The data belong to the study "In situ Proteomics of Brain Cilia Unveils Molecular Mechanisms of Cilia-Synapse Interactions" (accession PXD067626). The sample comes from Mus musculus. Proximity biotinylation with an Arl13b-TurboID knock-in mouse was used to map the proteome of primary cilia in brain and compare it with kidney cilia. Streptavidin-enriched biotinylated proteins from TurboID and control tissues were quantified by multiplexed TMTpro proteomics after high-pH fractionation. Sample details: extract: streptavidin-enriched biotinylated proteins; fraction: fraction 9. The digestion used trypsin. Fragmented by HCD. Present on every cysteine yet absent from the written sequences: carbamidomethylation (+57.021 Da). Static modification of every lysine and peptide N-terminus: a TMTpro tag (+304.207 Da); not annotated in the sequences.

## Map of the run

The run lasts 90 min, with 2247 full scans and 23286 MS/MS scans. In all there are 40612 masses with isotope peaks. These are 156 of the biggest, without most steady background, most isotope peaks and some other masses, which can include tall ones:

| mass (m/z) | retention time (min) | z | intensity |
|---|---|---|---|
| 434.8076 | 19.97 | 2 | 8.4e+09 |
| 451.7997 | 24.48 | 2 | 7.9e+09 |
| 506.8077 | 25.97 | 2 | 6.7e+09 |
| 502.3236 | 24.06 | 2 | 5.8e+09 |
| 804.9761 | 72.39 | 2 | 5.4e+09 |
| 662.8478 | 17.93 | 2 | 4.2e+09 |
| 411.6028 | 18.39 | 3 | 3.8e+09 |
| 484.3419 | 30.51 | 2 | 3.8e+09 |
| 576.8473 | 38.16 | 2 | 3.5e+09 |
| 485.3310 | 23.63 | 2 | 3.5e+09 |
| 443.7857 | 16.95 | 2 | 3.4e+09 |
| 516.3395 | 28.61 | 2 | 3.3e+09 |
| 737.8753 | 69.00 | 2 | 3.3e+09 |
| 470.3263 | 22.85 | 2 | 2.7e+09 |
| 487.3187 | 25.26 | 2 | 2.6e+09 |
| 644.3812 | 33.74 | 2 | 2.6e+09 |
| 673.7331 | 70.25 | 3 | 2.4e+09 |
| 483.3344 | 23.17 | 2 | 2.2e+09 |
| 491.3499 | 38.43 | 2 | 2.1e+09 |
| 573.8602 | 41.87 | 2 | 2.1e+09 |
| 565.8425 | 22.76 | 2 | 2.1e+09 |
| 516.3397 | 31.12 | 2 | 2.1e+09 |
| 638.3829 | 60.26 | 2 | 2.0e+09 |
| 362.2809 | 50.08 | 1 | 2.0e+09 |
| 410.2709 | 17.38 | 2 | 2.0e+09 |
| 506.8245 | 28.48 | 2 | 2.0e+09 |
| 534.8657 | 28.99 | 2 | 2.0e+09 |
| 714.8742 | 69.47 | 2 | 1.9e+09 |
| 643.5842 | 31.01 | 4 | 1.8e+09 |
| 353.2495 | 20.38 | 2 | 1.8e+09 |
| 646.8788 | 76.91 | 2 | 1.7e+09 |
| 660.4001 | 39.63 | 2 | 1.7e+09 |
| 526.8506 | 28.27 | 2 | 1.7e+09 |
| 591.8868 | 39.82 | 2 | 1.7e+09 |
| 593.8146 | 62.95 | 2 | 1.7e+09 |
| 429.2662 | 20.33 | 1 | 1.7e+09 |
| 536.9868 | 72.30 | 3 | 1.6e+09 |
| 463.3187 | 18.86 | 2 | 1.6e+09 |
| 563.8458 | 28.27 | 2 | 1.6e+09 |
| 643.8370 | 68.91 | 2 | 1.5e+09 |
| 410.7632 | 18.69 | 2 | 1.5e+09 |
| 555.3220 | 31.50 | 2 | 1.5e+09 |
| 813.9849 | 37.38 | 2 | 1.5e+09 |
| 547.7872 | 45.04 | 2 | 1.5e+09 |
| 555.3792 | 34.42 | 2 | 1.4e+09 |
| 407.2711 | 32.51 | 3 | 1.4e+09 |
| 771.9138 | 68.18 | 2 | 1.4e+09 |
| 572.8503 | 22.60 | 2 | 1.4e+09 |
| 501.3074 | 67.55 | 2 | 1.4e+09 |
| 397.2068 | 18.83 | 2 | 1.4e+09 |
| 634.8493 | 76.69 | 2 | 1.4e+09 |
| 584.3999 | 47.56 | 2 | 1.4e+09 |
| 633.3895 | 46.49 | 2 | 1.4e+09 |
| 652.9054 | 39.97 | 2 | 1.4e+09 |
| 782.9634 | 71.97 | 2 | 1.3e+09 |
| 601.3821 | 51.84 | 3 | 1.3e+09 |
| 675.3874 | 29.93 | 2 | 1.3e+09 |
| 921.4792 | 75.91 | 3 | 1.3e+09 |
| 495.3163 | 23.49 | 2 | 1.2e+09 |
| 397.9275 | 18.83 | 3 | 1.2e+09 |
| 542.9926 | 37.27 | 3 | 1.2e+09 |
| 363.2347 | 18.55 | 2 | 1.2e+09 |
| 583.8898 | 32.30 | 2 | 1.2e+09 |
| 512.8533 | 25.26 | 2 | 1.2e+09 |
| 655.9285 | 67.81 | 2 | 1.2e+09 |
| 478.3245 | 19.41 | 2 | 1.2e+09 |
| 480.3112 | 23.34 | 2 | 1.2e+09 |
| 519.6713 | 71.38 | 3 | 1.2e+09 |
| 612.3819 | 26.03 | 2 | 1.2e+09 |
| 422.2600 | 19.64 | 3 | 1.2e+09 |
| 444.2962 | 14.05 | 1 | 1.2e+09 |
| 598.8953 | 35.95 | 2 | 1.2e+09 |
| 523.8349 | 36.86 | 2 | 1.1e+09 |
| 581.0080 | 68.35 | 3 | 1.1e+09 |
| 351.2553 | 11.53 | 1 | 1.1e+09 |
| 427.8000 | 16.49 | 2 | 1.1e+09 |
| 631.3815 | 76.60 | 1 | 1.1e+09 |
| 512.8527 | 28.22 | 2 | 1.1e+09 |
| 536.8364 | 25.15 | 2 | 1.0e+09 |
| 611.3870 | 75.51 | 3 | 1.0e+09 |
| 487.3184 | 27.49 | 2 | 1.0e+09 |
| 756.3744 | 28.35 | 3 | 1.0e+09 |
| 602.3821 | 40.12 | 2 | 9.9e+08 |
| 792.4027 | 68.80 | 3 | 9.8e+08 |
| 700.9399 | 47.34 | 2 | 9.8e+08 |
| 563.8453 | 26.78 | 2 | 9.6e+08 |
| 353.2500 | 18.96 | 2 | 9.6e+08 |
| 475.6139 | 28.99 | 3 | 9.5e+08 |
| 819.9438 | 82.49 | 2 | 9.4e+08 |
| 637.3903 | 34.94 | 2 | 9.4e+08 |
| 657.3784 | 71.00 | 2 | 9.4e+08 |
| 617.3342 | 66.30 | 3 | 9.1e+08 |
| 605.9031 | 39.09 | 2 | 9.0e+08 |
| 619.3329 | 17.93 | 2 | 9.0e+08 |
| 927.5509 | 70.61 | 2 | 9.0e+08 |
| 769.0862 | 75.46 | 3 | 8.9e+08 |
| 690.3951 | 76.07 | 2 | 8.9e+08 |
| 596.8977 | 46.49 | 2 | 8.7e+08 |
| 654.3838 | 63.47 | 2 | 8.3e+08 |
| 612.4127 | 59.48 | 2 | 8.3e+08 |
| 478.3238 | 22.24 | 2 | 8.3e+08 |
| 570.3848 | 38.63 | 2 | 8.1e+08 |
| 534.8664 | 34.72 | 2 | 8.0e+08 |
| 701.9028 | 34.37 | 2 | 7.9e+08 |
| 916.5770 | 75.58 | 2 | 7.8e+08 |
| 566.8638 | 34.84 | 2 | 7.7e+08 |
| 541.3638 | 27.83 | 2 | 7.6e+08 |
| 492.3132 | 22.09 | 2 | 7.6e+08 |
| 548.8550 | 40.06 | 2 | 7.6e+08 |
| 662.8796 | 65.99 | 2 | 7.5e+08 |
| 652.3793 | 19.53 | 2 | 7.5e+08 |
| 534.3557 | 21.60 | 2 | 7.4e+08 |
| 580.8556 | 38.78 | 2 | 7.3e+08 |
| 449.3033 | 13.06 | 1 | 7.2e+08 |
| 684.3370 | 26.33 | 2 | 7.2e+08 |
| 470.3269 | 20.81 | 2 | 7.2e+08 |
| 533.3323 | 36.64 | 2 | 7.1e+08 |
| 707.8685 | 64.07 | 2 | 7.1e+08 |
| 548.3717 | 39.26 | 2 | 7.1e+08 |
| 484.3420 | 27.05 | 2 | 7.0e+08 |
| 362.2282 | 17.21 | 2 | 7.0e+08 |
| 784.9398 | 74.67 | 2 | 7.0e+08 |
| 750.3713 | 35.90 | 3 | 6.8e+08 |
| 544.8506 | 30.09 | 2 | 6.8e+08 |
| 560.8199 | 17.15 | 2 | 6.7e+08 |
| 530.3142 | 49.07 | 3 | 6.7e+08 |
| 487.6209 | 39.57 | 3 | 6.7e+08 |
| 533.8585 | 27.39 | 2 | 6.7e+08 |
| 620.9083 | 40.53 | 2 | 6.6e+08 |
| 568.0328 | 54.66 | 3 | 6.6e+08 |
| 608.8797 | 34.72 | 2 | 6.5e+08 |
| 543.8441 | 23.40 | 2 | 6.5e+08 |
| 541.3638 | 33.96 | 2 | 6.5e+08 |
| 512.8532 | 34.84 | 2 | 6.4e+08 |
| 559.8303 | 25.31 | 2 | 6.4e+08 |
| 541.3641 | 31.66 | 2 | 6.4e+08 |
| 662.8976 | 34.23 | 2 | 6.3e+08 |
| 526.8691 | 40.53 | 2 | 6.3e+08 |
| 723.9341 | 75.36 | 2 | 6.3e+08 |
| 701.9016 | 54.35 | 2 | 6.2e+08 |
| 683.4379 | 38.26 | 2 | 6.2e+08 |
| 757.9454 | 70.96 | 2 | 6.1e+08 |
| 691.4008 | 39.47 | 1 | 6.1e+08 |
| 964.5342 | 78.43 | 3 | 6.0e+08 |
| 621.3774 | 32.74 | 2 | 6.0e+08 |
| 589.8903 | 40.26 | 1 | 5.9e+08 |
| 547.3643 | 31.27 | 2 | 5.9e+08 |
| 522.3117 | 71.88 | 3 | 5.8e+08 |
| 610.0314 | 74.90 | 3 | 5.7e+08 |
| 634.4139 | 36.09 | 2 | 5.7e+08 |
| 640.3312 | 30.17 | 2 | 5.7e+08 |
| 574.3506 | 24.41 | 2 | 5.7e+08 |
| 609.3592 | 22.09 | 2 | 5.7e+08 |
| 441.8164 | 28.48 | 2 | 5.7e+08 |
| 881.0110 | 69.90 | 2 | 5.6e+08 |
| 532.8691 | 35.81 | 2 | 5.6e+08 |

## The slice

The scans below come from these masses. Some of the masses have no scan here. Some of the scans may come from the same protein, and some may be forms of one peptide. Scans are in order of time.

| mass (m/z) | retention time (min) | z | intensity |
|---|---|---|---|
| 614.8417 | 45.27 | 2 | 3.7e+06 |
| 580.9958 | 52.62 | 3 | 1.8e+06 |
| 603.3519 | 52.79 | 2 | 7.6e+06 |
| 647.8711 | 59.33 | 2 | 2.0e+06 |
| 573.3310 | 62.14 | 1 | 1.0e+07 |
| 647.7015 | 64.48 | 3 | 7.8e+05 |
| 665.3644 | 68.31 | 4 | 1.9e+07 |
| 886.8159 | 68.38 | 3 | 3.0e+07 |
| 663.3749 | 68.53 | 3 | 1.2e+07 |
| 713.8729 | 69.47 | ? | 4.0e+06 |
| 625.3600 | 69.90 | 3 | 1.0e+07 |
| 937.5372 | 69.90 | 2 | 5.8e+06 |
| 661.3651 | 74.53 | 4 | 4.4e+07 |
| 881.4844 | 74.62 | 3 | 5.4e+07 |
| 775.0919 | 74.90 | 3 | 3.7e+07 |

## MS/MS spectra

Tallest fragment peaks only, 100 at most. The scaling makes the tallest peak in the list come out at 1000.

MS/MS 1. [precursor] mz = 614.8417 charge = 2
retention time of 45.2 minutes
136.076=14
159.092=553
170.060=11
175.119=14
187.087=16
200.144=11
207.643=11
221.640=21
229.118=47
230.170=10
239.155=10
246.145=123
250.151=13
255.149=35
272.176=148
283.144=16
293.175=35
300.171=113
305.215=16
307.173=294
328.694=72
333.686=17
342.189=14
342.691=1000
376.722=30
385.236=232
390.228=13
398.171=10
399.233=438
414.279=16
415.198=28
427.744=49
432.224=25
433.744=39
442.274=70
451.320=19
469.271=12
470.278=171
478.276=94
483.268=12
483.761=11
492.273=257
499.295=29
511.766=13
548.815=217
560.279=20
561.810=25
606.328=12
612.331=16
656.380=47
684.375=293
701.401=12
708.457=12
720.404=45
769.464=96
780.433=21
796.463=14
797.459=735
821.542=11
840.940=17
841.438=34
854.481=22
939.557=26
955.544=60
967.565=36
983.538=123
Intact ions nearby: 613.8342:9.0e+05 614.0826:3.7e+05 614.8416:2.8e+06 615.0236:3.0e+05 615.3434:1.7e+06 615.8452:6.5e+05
Ion assignments: [(342.691, "b4++"), (797.459, "b5"), (159.092, "W immonium"), (399.233, "b5++"), (684.375, "b4"), (492.273, "b6++"), (548.815, "b7++"), (272.176, "LW-CO internal"), (983.538, "b6"), (246.145, "y2"), (300.171, "LW internal"), (769.464, "a5"), (442.274, "b1"), (955.544, "a6"), (656.380, "a4"), (229.118, "y2-NH3"), (499.295, "b2"), (415.198, "y3-NH3"), (432.224, "y3"), (780.433, "b5-NH3"), (333.686, "b4-H2O++"), (305.215, "tag ion"), (414.279, "a1"), (390.228, "b5-H2O++"), (483.268, "b6-H2O++"), (606.328, "precursor-NH3++"), (483.761, "b6-NH3++")]
Match: HGNALWLN
Chance of being right: 0.99
From: Propionyl-CoA carboxylase alpha chain, mitochondrial (Pcca, Q91ZA3)

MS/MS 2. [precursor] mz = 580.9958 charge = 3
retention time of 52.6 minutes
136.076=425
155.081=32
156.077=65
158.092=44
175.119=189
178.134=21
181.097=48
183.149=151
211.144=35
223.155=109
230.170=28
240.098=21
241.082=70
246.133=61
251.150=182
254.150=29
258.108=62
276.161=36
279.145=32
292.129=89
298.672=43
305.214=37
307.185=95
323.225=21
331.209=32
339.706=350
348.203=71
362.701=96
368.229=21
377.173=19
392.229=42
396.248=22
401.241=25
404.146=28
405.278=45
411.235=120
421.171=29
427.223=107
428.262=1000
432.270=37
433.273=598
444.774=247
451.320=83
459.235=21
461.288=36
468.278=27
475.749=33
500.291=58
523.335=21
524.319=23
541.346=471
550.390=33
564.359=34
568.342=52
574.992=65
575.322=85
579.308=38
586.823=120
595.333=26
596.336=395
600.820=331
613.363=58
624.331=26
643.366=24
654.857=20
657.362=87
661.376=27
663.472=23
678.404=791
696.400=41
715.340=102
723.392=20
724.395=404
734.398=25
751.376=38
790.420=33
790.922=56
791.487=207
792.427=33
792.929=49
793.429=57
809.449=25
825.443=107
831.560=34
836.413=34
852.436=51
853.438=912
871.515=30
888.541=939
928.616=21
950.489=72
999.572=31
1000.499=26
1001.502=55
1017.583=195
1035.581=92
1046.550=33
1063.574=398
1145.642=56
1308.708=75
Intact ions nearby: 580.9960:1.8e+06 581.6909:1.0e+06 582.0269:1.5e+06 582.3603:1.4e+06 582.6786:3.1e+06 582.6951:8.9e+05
Ion assignments: [(428.262, "y4"), (888.541, "y8"), (853.438, "b4"), (678.404, "y6"), (433.273, "b1"), (541.346, "y5"), (136.076, "Y immonium"), (724.395, "b3"), (1063.574, "b6"), (596.336, "b2"), (339.706, "y6++"), (600.820, "b7++"), (444.774, "y8++"), (791.487, "y7"), (1017.583, "y9"), (175.119, "y1"), (251.150, "IH internal"), (183.149, "PI-CO internal"), (411.235, "y4-NH3"), (223.155, "IH-CO internal"), (825.443, "a4"), (1035.581, "a6"), (292.129, "YQ internal"), (657.362, "b8++"), (575.322, "precursor-NH3+++"), (1308.708, "y11"), (950.489, "b5"), (348.203, "PIH internal"), (574.992, "precursor-H2O+++"), (258.108, "QE internal"), (500.291, "y9-H2O++"), (1145.642, "y10"), (568.342, "a2"), (405.278, "a1"), (158.092, "y1-NH3"), (696.400, "a3"), (579.308, "b2-NH3"), (305.214, "tag ion"), (461.288, "PIHL internal"), (211.144, "PI internal"), (836.413, "b4-NH3"), (1046.550, "b6-NH3"), (155.081, "PG internal"), (331.209, "y3"), (999.572, "y9-H2O"), (871.515, "y8-NH3"), (254.150, "PGV internal"), (421.171, "YQE internal"), (661.376, "y6-NH3"), (734.398, "b10++"), (524.319, "y5-NH3"), (396.248, "y7++"), (240.098, "QE-H2O internal"), (654.857, "y11++")]
Match: QYQEPIHLPGVR
Chance of being right: 0.99
From: Propionyl-CoA carboxylase alpha chain, mitochondrial (Pcca, Q91ZA3)

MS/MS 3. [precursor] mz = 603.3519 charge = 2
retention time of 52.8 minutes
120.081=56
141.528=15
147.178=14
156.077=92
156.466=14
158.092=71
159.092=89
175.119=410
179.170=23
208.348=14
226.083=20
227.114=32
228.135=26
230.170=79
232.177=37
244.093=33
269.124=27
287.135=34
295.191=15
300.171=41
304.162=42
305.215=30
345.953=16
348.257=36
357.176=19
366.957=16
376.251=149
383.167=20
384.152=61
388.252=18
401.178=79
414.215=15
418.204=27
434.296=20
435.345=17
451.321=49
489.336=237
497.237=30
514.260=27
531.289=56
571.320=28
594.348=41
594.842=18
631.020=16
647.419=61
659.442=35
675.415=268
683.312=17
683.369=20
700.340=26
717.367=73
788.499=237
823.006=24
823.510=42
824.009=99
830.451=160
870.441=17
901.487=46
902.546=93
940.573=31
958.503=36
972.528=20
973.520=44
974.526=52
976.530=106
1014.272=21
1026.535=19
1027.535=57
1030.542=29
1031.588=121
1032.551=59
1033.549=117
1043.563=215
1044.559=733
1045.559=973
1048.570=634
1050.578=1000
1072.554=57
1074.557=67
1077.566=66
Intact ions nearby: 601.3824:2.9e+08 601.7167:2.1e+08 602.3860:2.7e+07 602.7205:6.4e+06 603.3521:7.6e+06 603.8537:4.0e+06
Ion assignments: [(175.119, "y1"), (675.415, "b3"), (788.499, "b4"), (489.336, "b2"), (830.451, "y6"), (376.251, "b1"), (1031.588, "b6"), (902.546, "b5"), (159.092, "W immonium"), (401.178, "y3-NH3"), (717.367, "y5"), (158.092, "y1-NH3"), (647.419, "a3"), (531.289, "y4"), (304.162, "y2"), (594.348, "precursor-H2O++"), (348.257, "a1"), (287.135, "y2-NH3"), (305.215, "tag ion"), (418.204, "y3"), (514.260, "y4-NH3"), (700.340, "y5-NH3"), (357.176, "LNE internal"), (594.842, "precursor-NH3++"), (414.215, "WLN internal")]
Match: ALWLNER
Chance of being right: 0.99
From: Propionyl-CoA carboxylase alpha chain, mitochondrial (Pcca, Q91ZA3)

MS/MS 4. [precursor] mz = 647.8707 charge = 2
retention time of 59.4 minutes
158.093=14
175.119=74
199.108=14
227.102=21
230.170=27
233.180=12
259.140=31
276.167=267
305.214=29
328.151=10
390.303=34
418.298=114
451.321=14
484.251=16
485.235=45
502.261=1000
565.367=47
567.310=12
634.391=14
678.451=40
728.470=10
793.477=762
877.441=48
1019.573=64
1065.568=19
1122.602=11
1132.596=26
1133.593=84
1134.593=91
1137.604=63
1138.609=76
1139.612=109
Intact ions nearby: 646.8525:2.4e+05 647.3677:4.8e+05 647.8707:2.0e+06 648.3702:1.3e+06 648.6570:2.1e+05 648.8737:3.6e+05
Ion assignments: [(502.261, "y4"), (793.477, "b4"), (276.167, "y2"), (418.298, "b1"), (175.119, "y1"), (1019.573, "b6"), (877.441, "y7"), (565.367, "b2"), (485.235, "y4-NH3"), (678.451, "b3"), (390.303, "a1"), (259.140, "y2-NH3"), (305.214, "tag ion"), (227.102, "PE internal"), (484.251, "y4-H2O"), (158.093, "y1-NH3"), (199.108, "PE-CO internal"), (328.151, "PET internal")]
Match: IFLDPETR
Chance of being right: 0.99
From: Propionyl-CoA carboxylase alpha chain, mitochondrial (Pcca, Q91ZA3)

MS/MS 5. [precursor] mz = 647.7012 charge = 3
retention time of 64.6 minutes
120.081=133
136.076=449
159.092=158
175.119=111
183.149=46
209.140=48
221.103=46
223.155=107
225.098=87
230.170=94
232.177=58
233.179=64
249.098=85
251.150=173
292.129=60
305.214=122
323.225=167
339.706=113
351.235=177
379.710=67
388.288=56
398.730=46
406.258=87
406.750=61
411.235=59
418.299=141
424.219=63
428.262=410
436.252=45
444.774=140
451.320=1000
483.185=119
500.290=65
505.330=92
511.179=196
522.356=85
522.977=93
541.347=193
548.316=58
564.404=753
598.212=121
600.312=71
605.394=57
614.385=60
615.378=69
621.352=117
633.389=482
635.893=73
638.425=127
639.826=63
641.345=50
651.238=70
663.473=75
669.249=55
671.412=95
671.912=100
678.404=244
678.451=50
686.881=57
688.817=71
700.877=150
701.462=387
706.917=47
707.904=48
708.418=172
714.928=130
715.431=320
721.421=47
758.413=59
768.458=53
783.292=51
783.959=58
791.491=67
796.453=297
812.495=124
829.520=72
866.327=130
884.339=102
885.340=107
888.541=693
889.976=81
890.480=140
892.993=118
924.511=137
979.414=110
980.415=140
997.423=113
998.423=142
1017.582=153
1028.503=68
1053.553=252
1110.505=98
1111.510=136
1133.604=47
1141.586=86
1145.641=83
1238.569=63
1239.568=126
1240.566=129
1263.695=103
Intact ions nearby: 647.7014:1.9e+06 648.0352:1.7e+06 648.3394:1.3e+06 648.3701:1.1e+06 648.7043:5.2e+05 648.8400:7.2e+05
Against scan 2, the neutral mass is about 200.12 Da heavier. The peaks in common include scan 2's y5, y6, y6++, y7, y8, y8++, y9 and y10. Shifted by that mass: scan 2's b1 to 633.389 (b3 here), b2 to 796.453 (b4 here), b3 to 924.511 (b5 here), b4 to 1053.553 (b6 here), b6 to 1263.695 (b8 here).
Ion assignments: [(888.541, "y8"), (633.389, "b3"), (136.076, "Y immonium"), (428.262, "y4"), (796.453, "b4"), (1053.553, "b6"), (678.404, "y6"), (541.347, "y5"), (1017.582, "y9"), (700.877, "b9++"), (418.299, "b1"), (444.774, "y8++"), (924.511, "b5"), (305.214, "tag ion"), (339.706, "y6++"), (175.119, "y1"), (1263.695, "b8"), (505.330, "b2"), (1145.641, "y10"), (615.378, "b3-H2O"), (791.491, "y7"), (500.290, "y9-H2O++"), (411.235, "y4-NH3"), (605.394, "a3"), (768.458, "a4")]
Match: LSQYQEPIHLPGVR
Chance of being right: 0.99
From: Propionyl-CoA carboxylase alpha chain, mitochondrial (Pcca, Q91ZA3)

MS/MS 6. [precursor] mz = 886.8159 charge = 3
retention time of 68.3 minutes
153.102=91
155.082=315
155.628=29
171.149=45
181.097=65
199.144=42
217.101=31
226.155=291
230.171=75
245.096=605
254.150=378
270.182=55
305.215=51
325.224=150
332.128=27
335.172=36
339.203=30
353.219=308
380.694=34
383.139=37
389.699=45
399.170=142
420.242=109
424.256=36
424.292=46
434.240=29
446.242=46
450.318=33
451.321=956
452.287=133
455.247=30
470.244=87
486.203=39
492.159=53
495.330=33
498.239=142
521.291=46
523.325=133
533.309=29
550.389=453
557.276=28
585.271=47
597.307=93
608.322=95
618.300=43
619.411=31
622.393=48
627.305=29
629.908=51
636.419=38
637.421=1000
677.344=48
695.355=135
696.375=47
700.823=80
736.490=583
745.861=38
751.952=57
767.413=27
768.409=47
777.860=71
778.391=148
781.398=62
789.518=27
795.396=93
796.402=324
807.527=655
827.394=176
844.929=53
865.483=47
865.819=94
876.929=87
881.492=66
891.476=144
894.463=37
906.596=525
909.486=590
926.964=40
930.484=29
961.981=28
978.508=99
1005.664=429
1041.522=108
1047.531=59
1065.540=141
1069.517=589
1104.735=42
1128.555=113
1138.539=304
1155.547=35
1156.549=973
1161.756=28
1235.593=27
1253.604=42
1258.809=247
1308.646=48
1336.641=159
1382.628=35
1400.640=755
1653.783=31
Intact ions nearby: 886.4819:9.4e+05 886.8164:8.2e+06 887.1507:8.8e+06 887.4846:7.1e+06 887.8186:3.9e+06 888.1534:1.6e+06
Ion assignments: [(637.421, "y3"), (1156.549, "b8"), (451.321, "y1"), (1400.640, "b10"), (807.527, "y5"), (245.096, "PM[+15.9949] internal"), (909.486, "b6"), (1069.517, "b7"), (736.490, "y4"), (906.596, "y6"), (550.389, "y2"), (1005.664, "y7"), (254.150, "PGV internal"), (796.402, "b5"), (155.082, "PG internal"), (353.219, "PGVV internal"), (1138.539, "b8-H2O"), (1258.809, "y10"), (1336.641, "b10-CH4SO"), (778.391, "b5-H2O"), (891.476, "b6-H2O"), (399.170, "PM[+15.9949]PG internal"), (498.239, "PM[+15.9949]PGV internal"), (695.355, "b4"), (452.287, "PGVVV internal"), (523.325, "PGVVVA internal"), (1128.555, "a8"), (420.242, "b1"), (1041.522, "a7"), (608.322, "b3"), (865.819, "precursor-CH4SO+++ iso1"), (597.307, "PM[+15.9949]PGVV internal"), (881.492, "a6"), (751.952, "y12++"), (270.182, "VVA internal"), (492.159, "CSPM[+15.9949] internal"), (629.908, "y10++"), (305.215, "tag ion"), (677.344, "b4-H2O"), (768.409, "a5"), (865.483, "precursor-CH4SO+++"), (521.291, "b2"), (171.149, "VV-CO internal"), (1104.735, "y8"), (1253.604, "b9"), (199.144, "VV internal"), (1382.628, "b10-H2O"), (217.101, "PM[+15.9949]-CO internal"), (1653.783, "b13"), (619.411, "y3-H2O"), (1161.756, "y9"), (332.128, "SPM[+15.9949] internal"), (1235.593, "b9-H2O"), (789.518, "y5-H2O")]
Match: DTSSTLCSPM[+15.9949]PGVVVAVSVK
Chance of being right: 0.99
From: Propionyl-CoA carboxylase alpha chain, mitochondrial (Pcca, Q91ZA3)

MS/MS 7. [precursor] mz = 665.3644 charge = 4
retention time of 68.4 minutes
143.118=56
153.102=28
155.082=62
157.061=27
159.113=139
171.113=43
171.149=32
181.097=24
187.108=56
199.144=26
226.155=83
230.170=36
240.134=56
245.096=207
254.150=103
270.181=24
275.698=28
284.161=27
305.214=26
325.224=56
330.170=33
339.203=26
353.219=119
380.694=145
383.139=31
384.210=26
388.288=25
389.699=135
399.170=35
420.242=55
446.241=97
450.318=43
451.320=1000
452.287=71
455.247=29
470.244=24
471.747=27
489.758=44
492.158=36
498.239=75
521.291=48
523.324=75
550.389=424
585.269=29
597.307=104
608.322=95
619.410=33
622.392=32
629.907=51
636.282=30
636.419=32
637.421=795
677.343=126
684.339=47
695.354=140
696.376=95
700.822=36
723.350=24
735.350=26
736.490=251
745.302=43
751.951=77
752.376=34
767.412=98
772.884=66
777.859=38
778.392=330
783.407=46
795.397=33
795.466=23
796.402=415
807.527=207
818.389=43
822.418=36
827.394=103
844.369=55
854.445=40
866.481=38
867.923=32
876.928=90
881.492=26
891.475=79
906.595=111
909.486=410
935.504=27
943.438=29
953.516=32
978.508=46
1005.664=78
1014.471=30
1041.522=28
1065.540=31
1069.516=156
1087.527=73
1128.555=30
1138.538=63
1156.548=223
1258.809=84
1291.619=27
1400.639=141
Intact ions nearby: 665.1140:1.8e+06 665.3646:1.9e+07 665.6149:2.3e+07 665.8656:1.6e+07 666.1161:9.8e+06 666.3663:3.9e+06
The same neutral mass as scan 6, in a different charge state and at about the same time. Shared peaks include scan 6's y3, y4, y5, y6, y7, y10, y10++ and y12++.
Ion assignments: [(451.320, "y1"), (637.421, "y3"), (550.389, "y2"), (796.402, "b5"), (909.486, "b6"), (778.392, "b5-H2O"), (736.490, "y4"), (1156.548, "b8"), (807.527, "y5"), (245.096, "PM[+15.9949] internal"), (1069.516, "b7"), (1400.639, "b10"), (695.354, "b4"), (159.113, "VS-CO internal"), (677.343, "b4-H2O"), (353.219, "PGVV internal"), (906.595, "y6"), (597.307, "PM[+15.9949]PGVV internal"), (254.150, "PGV internal"), (608.322, "b3"), (1258.809, "y10"), (891.475, "b6-H2O"), (1005.664, "y7"), (751.951, "y12++"), (498.239, "PM[+15.9949]PGV internal"), (523.324, "PGVVVA internal"), (452.287, "PGVVV internal"), (1138.538, "b8-H2O"), (155.082, "PG internal"), (143.118, "VA-CO internal"), (187.108, "VS internal"), (420.242, "b1"), (629.907, "y10++"), (521.291, "b2"), (171.113, "VA internal"), (866.481, "y14-H2O++"), (492.158, "CSPM[+15.9949] internal"), (399.170, "PM[+15.9949]PG internal"), (619.410, "y3-H2O"), (171.149, "VV-CO internal"), (1128.555, "a8"), (275.698, "y2++"), (1041.522, "a7"), (199.144, "VV internal"), (305.214, "tag ion"), (881.492, "a6"), (270.181, "VVA internal"), (795.466, "y13++")]
Match: DTSSTLCSPM[+15.9949]PGVVVAVSVK
Chance of being right: 0.98
From: Propionyl-CoA carboxylase alpha chain, mitochondrial (Pcca, Q91ZA3)

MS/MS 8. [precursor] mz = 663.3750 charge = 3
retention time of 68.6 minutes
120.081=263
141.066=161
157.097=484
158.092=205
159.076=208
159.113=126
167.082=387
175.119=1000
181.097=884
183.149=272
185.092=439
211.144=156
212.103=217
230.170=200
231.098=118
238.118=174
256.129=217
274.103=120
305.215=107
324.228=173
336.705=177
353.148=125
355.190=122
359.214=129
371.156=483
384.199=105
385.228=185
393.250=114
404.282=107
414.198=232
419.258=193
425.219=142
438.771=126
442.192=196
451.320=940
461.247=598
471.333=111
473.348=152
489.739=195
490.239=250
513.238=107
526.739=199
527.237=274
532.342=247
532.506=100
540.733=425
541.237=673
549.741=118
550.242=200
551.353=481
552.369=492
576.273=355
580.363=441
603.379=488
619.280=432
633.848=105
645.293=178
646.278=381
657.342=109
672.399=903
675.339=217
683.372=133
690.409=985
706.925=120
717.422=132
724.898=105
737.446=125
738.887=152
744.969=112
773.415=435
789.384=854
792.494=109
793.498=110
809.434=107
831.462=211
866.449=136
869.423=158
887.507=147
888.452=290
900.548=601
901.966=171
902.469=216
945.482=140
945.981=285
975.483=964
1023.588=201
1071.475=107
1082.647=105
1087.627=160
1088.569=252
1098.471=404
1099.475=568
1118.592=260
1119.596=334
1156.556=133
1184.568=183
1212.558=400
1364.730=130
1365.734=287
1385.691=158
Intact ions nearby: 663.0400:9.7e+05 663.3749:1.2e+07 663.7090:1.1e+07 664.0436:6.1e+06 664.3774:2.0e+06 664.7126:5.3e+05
Ion assignments: [(175.119, "y1"), (690.409, "b4"), (975.483, "y9"), (672.399, "b4-H2O"), (789.384, "y7"), (900.548, "b6"), (461.247, "y4"), (603.379, "b3"), (576.273, "y5"), (888.452, "y8"), (1088.569, "y10"), (532.342, "b2"), (256.129, "ASP internal"), (675.339, "y6"), (158.092, "y1-NH3"), (419.258, "b1"), (238.118, "ASP-H2O internal"), (324.228, "PLL internal"), (274.103, "DGT internal"), (305.215, "tag ion"), (1082.647, "b8-H2O")]
Match: NLASPLLSVNVDGTQR
Chance of being right: 0.99
From: Propionyl-CoA carboxylase alpha chain, mitochondrial (Pcca, Q91ZA3)

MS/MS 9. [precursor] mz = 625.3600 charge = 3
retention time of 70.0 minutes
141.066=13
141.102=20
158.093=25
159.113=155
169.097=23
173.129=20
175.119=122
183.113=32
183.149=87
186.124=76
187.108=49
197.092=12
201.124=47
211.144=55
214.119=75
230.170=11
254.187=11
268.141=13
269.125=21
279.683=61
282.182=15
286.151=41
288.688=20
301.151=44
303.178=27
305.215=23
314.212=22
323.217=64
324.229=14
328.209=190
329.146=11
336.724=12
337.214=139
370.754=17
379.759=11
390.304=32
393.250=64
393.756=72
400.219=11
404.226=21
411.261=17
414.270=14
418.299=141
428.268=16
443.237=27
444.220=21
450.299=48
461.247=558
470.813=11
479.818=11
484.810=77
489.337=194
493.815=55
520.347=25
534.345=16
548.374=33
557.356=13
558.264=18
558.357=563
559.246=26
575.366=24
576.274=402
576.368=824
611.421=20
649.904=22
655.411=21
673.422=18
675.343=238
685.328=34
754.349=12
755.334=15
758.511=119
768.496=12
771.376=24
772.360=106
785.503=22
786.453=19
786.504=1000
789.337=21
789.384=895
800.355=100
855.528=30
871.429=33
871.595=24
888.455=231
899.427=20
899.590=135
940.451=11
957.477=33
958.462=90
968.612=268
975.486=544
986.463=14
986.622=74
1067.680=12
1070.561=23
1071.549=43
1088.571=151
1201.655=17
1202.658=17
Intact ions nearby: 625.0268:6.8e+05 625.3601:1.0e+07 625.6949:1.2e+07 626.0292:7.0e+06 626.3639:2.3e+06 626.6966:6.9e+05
Against scan 8, this peptide measures about 114.04 Da lighter. Recurring here: that scan's y1, y4, y5, y6, y7, y8, y9 and y10. Shifted by that mass: scan 8's b2 to 418.299 (b1 here), b3 to 489.337 (b2 here), b4 to 576.368 (b3 here), b6 to 786.504 (b5 here).
Ion assignments: [(786.504, "b5"), (789.384, "y7"), (576.368, "b3"), (558.357, "b3-H2O"), (461.247, "y4"), (975.486, "y9"), (576.274, "y5"), (968.612, "b7-H2O"), (675.343, "y6"), (888.455, "y8"), (489.337, "b2"), (159.113, "SV-CO internal"), (1088.571, "y10"), (418.299, "b1"), (899.590, "b6"), (175.119, "y1"), (758.511, "a5"), (772.360, "y7-NH3"), (958.462, "y9-NH3"), (183.149, "PL-CO internal"), (186.124, "VN-CO internal"), (214.119, "VN internal"), (986.622, "b7"), (211.144, "PL internal"), (187.108, "SV internal"), (201.124, "LS internal"), (301.151, "SVN internal"), (1071.549, "y10-NH3"), (286.151, "y2-NH3"), (871.429, "y8-NH3"), (548.374, "a3"), (957.477, "y9-H2O"), (390.304, "a1"), (183.113, "LS-H2O internal"), (443.237, "y4-H2O"), (303.178, "y2"), (559.246, "y5-NH3"), (158.093, "y1-NH3"), (771.376, "y7-H2O"), (871.595, "a6"), (1070.561, "y10-H2O"), (169.097, "SV-H2O internal"), (305.215, "tag ion"), (655.411, "b4-H2O"), (404.226, "y3"), (444.220, "y4-NH3"), (173.129, "LS-CO internal"), (673.422, "b4"), (558.264, "y5-H2O"), (411.261, "SPLL internal"), (1202.658, "y11 iso1"), (1201.655, "y11"), (324.229, "PLL internal"), (1067.680, "b8-H2O"), (768.496, "b5-H2O"), (400.219, "SVNV internal"), (329.146, "NVD internal")]
Match: LASPLLSVNVDGTQR
Chance of being right: 0.99
From: Propionyl-CoA carboxylase alpha chain, mitochondrial (Pcca, Q91ZA3)

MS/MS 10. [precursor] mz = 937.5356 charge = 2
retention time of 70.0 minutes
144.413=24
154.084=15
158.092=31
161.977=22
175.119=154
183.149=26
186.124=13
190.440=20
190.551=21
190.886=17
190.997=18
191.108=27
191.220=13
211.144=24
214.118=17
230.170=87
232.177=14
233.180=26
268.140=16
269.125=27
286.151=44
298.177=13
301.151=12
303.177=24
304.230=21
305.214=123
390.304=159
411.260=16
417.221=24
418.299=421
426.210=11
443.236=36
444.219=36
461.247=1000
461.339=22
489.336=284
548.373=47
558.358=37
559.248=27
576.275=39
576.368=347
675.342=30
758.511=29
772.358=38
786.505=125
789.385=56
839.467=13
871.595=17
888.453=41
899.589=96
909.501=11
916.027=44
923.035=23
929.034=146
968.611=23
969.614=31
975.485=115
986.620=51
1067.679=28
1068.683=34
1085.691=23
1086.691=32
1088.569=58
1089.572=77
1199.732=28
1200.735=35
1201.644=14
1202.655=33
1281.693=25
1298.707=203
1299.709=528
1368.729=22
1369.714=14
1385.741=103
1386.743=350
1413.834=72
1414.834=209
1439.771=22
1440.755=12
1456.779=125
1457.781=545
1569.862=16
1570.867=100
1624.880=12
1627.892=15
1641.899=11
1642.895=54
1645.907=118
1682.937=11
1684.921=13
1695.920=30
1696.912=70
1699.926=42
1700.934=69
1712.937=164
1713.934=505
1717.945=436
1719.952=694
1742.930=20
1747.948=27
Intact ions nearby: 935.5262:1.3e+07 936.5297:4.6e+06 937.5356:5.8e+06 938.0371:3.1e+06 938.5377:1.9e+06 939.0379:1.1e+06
Same neutral mass as scan 9, in a different charge state and at about the same time. Shared peaks include scan 9's y4, y5, y6, y7, y8, y9, y10 and y11.
Ion assignments: [(461.247, "y4"), (418.299, "b1"), (576.368, "b3"), (489.336, "b2"), (1298.707, "y12"), (390.304, "a1"), (175.119, "y1"), (786.505, "b5"), (1456.779, "y14"), (305.214, "tag ion"), (975.485, "y9"), (1385.741, "y13"), (899.589, "b6"), (1089.572, "y10 iso1"), (1413.834, "b11"), (1088.569, "y10"), (789.385, "y7"), (986.620, "b7"), (548.373, "a3"), (286.151, "y2-NH3"), (888.453, "y8"), (576.275, "y5"), (772.358, "y7-NH3"), (558.358, "b3-H2O"), (443.236, "y4-H2O"), (444.219, "y4-NH3"), (1200.735, "b9 iso1"), (1068.683, "b8-H2O iso1"), (158.092, "y1-NH3"), (675.342, "y6"), (758.511, "a5"), (1199.732, "b9"), (1067.679, "b8-H2O"), (559.248, "y5-NH3"), (183.149, "PL-CO internal"), (211.144, "PL internal"), (303.177, "y2"), (968.611, "b7-H2O"), (1085.691, "b8"), (461.339, "a2"), (214.118, "VN internal"), (871.595, "a6"), (411.260, "SPLL internal"), (1201.644, "y11"), (298.177, "SPL internal"), (186.124, "VN-CO internal"), (301.151, "SVN internal"), (1682.937, "b14-NH3")]
Match: LASPLLSVNVDGTQR
Chance of being right: 0.99
From: Propionyl-CoA carboxylase alpha chain, mitochondrial (Pcca, Q91ZA3)

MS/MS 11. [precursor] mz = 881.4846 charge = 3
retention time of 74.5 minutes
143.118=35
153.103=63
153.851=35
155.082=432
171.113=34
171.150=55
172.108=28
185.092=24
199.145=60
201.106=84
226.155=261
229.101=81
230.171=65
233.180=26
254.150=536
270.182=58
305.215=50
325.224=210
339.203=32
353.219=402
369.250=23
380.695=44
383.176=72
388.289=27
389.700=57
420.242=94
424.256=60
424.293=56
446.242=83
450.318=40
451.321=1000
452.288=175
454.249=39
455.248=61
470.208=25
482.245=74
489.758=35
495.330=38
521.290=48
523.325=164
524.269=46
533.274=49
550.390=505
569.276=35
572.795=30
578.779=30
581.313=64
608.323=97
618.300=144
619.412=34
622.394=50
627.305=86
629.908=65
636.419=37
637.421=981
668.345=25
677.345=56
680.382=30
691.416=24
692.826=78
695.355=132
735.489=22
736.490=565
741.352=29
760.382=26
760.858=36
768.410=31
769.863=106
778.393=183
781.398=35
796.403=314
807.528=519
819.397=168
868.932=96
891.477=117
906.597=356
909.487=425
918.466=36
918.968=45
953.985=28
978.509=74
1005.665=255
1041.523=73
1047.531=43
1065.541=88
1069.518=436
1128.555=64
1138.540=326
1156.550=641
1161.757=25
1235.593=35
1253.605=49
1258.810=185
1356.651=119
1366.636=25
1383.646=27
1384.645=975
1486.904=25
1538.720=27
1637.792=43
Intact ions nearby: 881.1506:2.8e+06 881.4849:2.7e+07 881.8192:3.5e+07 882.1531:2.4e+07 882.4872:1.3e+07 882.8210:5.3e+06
Compared with scan 6, this peptide measures about 15.99 Da lighter. The peaks in common include that scan's y3, y4, y5, y6, y7, y9, y10 and y10++. Moved by the same mass: that scan's b10 to 1384.645, b13 to 1637.792.
Ion assignments: [(451.321, "y1"), (637.421, "y3"), (1384.645, "b10"), (1156.550, "b8"), (736.490, "y4"), (254.150, "PGV internal"), (807.528, "y5"), (550.390, "y2"), (1069.518, "b7"), (155.082, "PG internal"), (909.487, "b6"), (353.219, "PGVV internal"), (906.597, "y6"), (1138.540, "b8-H2O"), (796.403, "b5"), (1005.665, "y7"), (1258.810, "y10"), (778.393, "b5-H2O"), (452.288, "PGVVV internal"), (523.325, "PGVVVA internal"), (695.355, "b4"), (1356.651, "a10"), (891.477, "b6-H2O"), (608.323, "b3"), (420.242, "b1"), (201.106, "PM-CO internal"), (229.101, "PM internal"), (482.245, "PMPGV internal"), (1041.523, "a7"), (383.176, "PMPG internal"), (629.908, "y10++"), (581.313, "PMPGVV internal"), (1128.555, "a8"), (199.145, "VV internal"), (270.182, "VVA internal"), (677.345, "b4-H2O"), (171.150, "VV-CO internal"), (305.215, "tag ion"), (1253.605, "b9"), (521.290, "b2"), (1637.792, "b13"), (1235.593, "b9-H2O"), (143.118, "VA-CO internal"), (171.113, "VA internal"), (619.412, "y3-H2O"), (768.410, "a5"), (1538.720, "b12"), (1366.636, "b10-H2O"), (1486.904, "y12"), (1161.757, "y9"), (185.092, "SP internal"), (369.250, "VVVA internal")]
Match: DTSSTLCSPMPGVVVAVSVK
Chance of being right: 0.99
From: Propionyl-CoA carboxylase alpha chain, mitochondrial (Pcca, Q91ZA3)

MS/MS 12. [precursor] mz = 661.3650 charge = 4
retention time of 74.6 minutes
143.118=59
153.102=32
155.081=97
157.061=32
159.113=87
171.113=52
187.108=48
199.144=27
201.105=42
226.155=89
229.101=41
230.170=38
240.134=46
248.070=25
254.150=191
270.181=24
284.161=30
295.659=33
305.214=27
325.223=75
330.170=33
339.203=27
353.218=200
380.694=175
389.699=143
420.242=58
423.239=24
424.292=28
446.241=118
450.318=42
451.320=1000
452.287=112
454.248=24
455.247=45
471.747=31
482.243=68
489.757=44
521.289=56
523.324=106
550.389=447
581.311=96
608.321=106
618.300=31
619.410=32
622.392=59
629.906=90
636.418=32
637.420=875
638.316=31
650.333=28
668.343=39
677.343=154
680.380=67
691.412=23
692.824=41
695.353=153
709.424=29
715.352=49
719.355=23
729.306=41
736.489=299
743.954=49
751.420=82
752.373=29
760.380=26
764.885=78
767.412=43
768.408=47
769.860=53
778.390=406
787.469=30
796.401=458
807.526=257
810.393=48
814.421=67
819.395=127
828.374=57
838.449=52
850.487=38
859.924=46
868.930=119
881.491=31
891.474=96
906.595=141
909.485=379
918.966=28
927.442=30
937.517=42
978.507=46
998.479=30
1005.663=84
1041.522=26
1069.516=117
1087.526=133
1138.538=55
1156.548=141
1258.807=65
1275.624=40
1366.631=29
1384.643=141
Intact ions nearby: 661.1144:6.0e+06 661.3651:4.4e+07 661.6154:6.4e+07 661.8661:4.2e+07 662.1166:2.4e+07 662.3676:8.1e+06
Same neutral mass as scan 11, at another charge and at about the same time. Shared peaks include scan 11's y2, y3, y4, y5, y6, y7, y10 and y10++.
Ion assignments: [(451.320, "y1"), (637.420, "y3"), (796.401, "b5"), (550.389, "y2"), (778.390, "b5-H2O"), (909.485, "b6"), (736.489, "y4"), (807.526, "y5"), (353.218, "PGVV internal"), (254.150, "PGV internal"), (677.343, "b4-H2O"), (695.353, "b4"), (906.595, "y6"), (1384.643, "b10"), (1156.548, "b8"), (1069.516, "b7"), (452.287, "PGVVV internal"), (523.324, "PGVVVA internal"), (608.321, "b3"), (155.081, "PG internal"), (581.311, "PMPGVV internal"), (891.474, "b6-H2O"), (629.906, "y10++"), (159.113, "VS-CO internal"), (1005.663, "y7"), (482.243, "PMPGV internal"), (1258.807, "y10"), (143.118, "VA-CO internal"), (420.242, "b1"), (521.289, "b2"), (1138.538, "b8-H2O"), (171.113, "VA internal"), (743.954, "y12++"), (187.108, "VS internal"), (768.408, "a5"), (201.105, "PM-CO internal"), (229.101, "PM internal"), (619.410, "y3-H2O"), (881.491, "precursor+++"), (787.469, "y13++"), (1366.631, "b10-H2O"), (199.144, "VV internal"), (305.214, "tag ion"), (1041.522, "a7"), (248.070, "CS internal"), (270.181, "VVA internal")]
Match: DTSSTLCSPMPGVVVAVSVK
Chance of being right: 0.99
From: Propionyl-CoA carboxylase alpha chain, mitochondrial (Pcca, Q91ZA3)

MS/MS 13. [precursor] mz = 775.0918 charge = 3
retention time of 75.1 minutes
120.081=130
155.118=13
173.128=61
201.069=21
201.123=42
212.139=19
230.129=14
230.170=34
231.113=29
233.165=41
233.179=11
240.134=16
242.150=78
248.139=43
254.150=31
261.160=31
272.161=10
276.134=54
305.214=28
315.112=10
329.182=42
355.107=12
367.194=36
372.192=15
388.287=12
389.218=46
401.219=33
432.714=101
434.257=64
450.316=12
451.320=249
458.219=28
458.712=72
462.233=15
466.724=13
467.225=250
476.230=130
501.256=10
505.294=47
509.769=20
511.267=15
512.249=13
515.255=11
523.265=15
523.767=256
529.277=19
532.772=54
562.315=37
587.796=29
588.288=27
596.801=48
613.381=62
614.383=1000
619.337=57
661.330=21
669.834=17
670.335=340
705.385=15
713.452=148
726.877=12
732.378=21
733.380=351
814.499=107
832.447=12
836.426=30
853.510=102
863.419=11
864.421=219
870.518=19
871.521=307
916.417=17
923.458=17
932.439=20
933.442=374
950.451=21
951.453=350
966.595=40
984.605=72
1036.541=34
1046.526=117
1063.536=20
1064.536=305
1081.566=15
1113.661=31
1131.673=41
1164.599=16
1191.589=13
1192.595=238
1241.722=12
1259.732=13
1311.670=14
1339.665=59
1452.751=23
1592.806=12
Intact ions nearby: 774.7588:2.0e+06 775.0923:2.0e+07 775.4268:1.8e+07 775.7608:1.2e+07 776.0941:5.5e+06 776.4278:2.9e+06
Ion assignments: [(614.383, "y2"), (933.442, "b7-H2O"), (733.380, "b5"), (951.453, "b7"), (871.521, "y5"), (1064.536, "b8"), (451.320, "y1"), (1192.595, "b9"), (864.421, "b6"), (713.452, "y3"), (120.081, "F immonium"), (1046.526, "b8-H2O"), (814.499, "y4"), (853.510, "y5-H2O"), (242.150, "IQ internal"), (984.605, "y6"), (434.257, "b1"), (173.128, "SI-CO internal"), (1339.665, "b10"), (619.337, "b4"), (276.134, "QF internal"), (505.294, "b2"), (389.218, "IQF internal"), (248.139, "QF-CO internal"), (329.182, "SIQ internal"), (201.123, "SI internal"), (233.165, "FL-CO internal"), (1131.673, "y7"), (966.595, "y6-H2O"), (562.315, "b3"), (1036.541, "a8"), (254.150, "LGT-H2O internal"), (261.160, "FL internal"), (1113.661, "y7-H2O"), (836.426, "a6"), (305.214, "tag ion"), (1452.751, "b11"), (923.458, "a7"), (1164.599, "a9"), (705.385, "a5"), (1311.670, "a10"), (1259.732, "y8"), (1592.806, "b13-H2O"), (1241.722, "y8-H2O"), (272.161, "LGT internal")]
Match: EAGGNMSIQFLGTVYK
Chance of being right: 0.99
From: Propionyl-CoA carboxylase alpha chain, mitochondrial (Pcca, Q91ZA3)

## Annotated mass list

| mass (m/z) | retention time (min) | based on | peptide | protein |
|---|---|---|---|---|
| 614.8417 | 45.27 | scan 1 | HGNALWLN | Pcca |
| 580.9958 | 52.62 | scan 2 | QYQEPIHLPGVR | Pcca |
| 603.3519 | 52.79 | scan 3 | ALWLNER | Pcca |
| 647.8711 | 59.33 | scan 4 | IFLDPETR | Pcca |
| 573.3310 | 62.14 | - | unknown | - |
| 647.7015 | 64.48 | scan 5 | LSQYQEPIHLPGVR | Pcca |
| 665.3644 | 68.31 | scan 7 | DTSSTLCSPM[+15.9949]PGVVVAVSVK | Pcca |
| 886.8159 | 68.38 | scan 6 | DTSSTLCSPM[+15.9949]PGVVVAVSVK | Pcca |
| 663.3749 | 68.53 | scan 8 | NLASPLLSVNVDGTQR | Pcca |
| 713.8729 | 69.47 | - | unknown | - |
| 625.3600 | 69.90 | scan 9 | LASPLLSVNVDGTQR | Pcca |
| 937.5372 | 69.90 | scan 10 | LASPLLSVNVDGTQR | Pcca |
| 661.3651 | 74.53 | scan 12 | DTSSTLCSPMPGVVVAVSVK | Pcca |
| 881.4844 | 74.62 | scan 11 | DTSSTLCSPMPGVVVAVSVK | Pcca |
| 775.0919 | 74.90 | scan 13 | EAGGNMSIQFLGTVYK | Pcca |

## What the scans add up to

- Scans 1, 2, 3, 4, 5, 6, 7, 8, 9, 10, 11, 12 and 13: 9 peptides of Propionyl-CoA carboxylase alpha chain, mitochondrial (Pcca, Q91ZA3). These scans cover residues 275-284, 302-309, 413-426, 593-608, 616-631 and 653-672 of its 724 residues.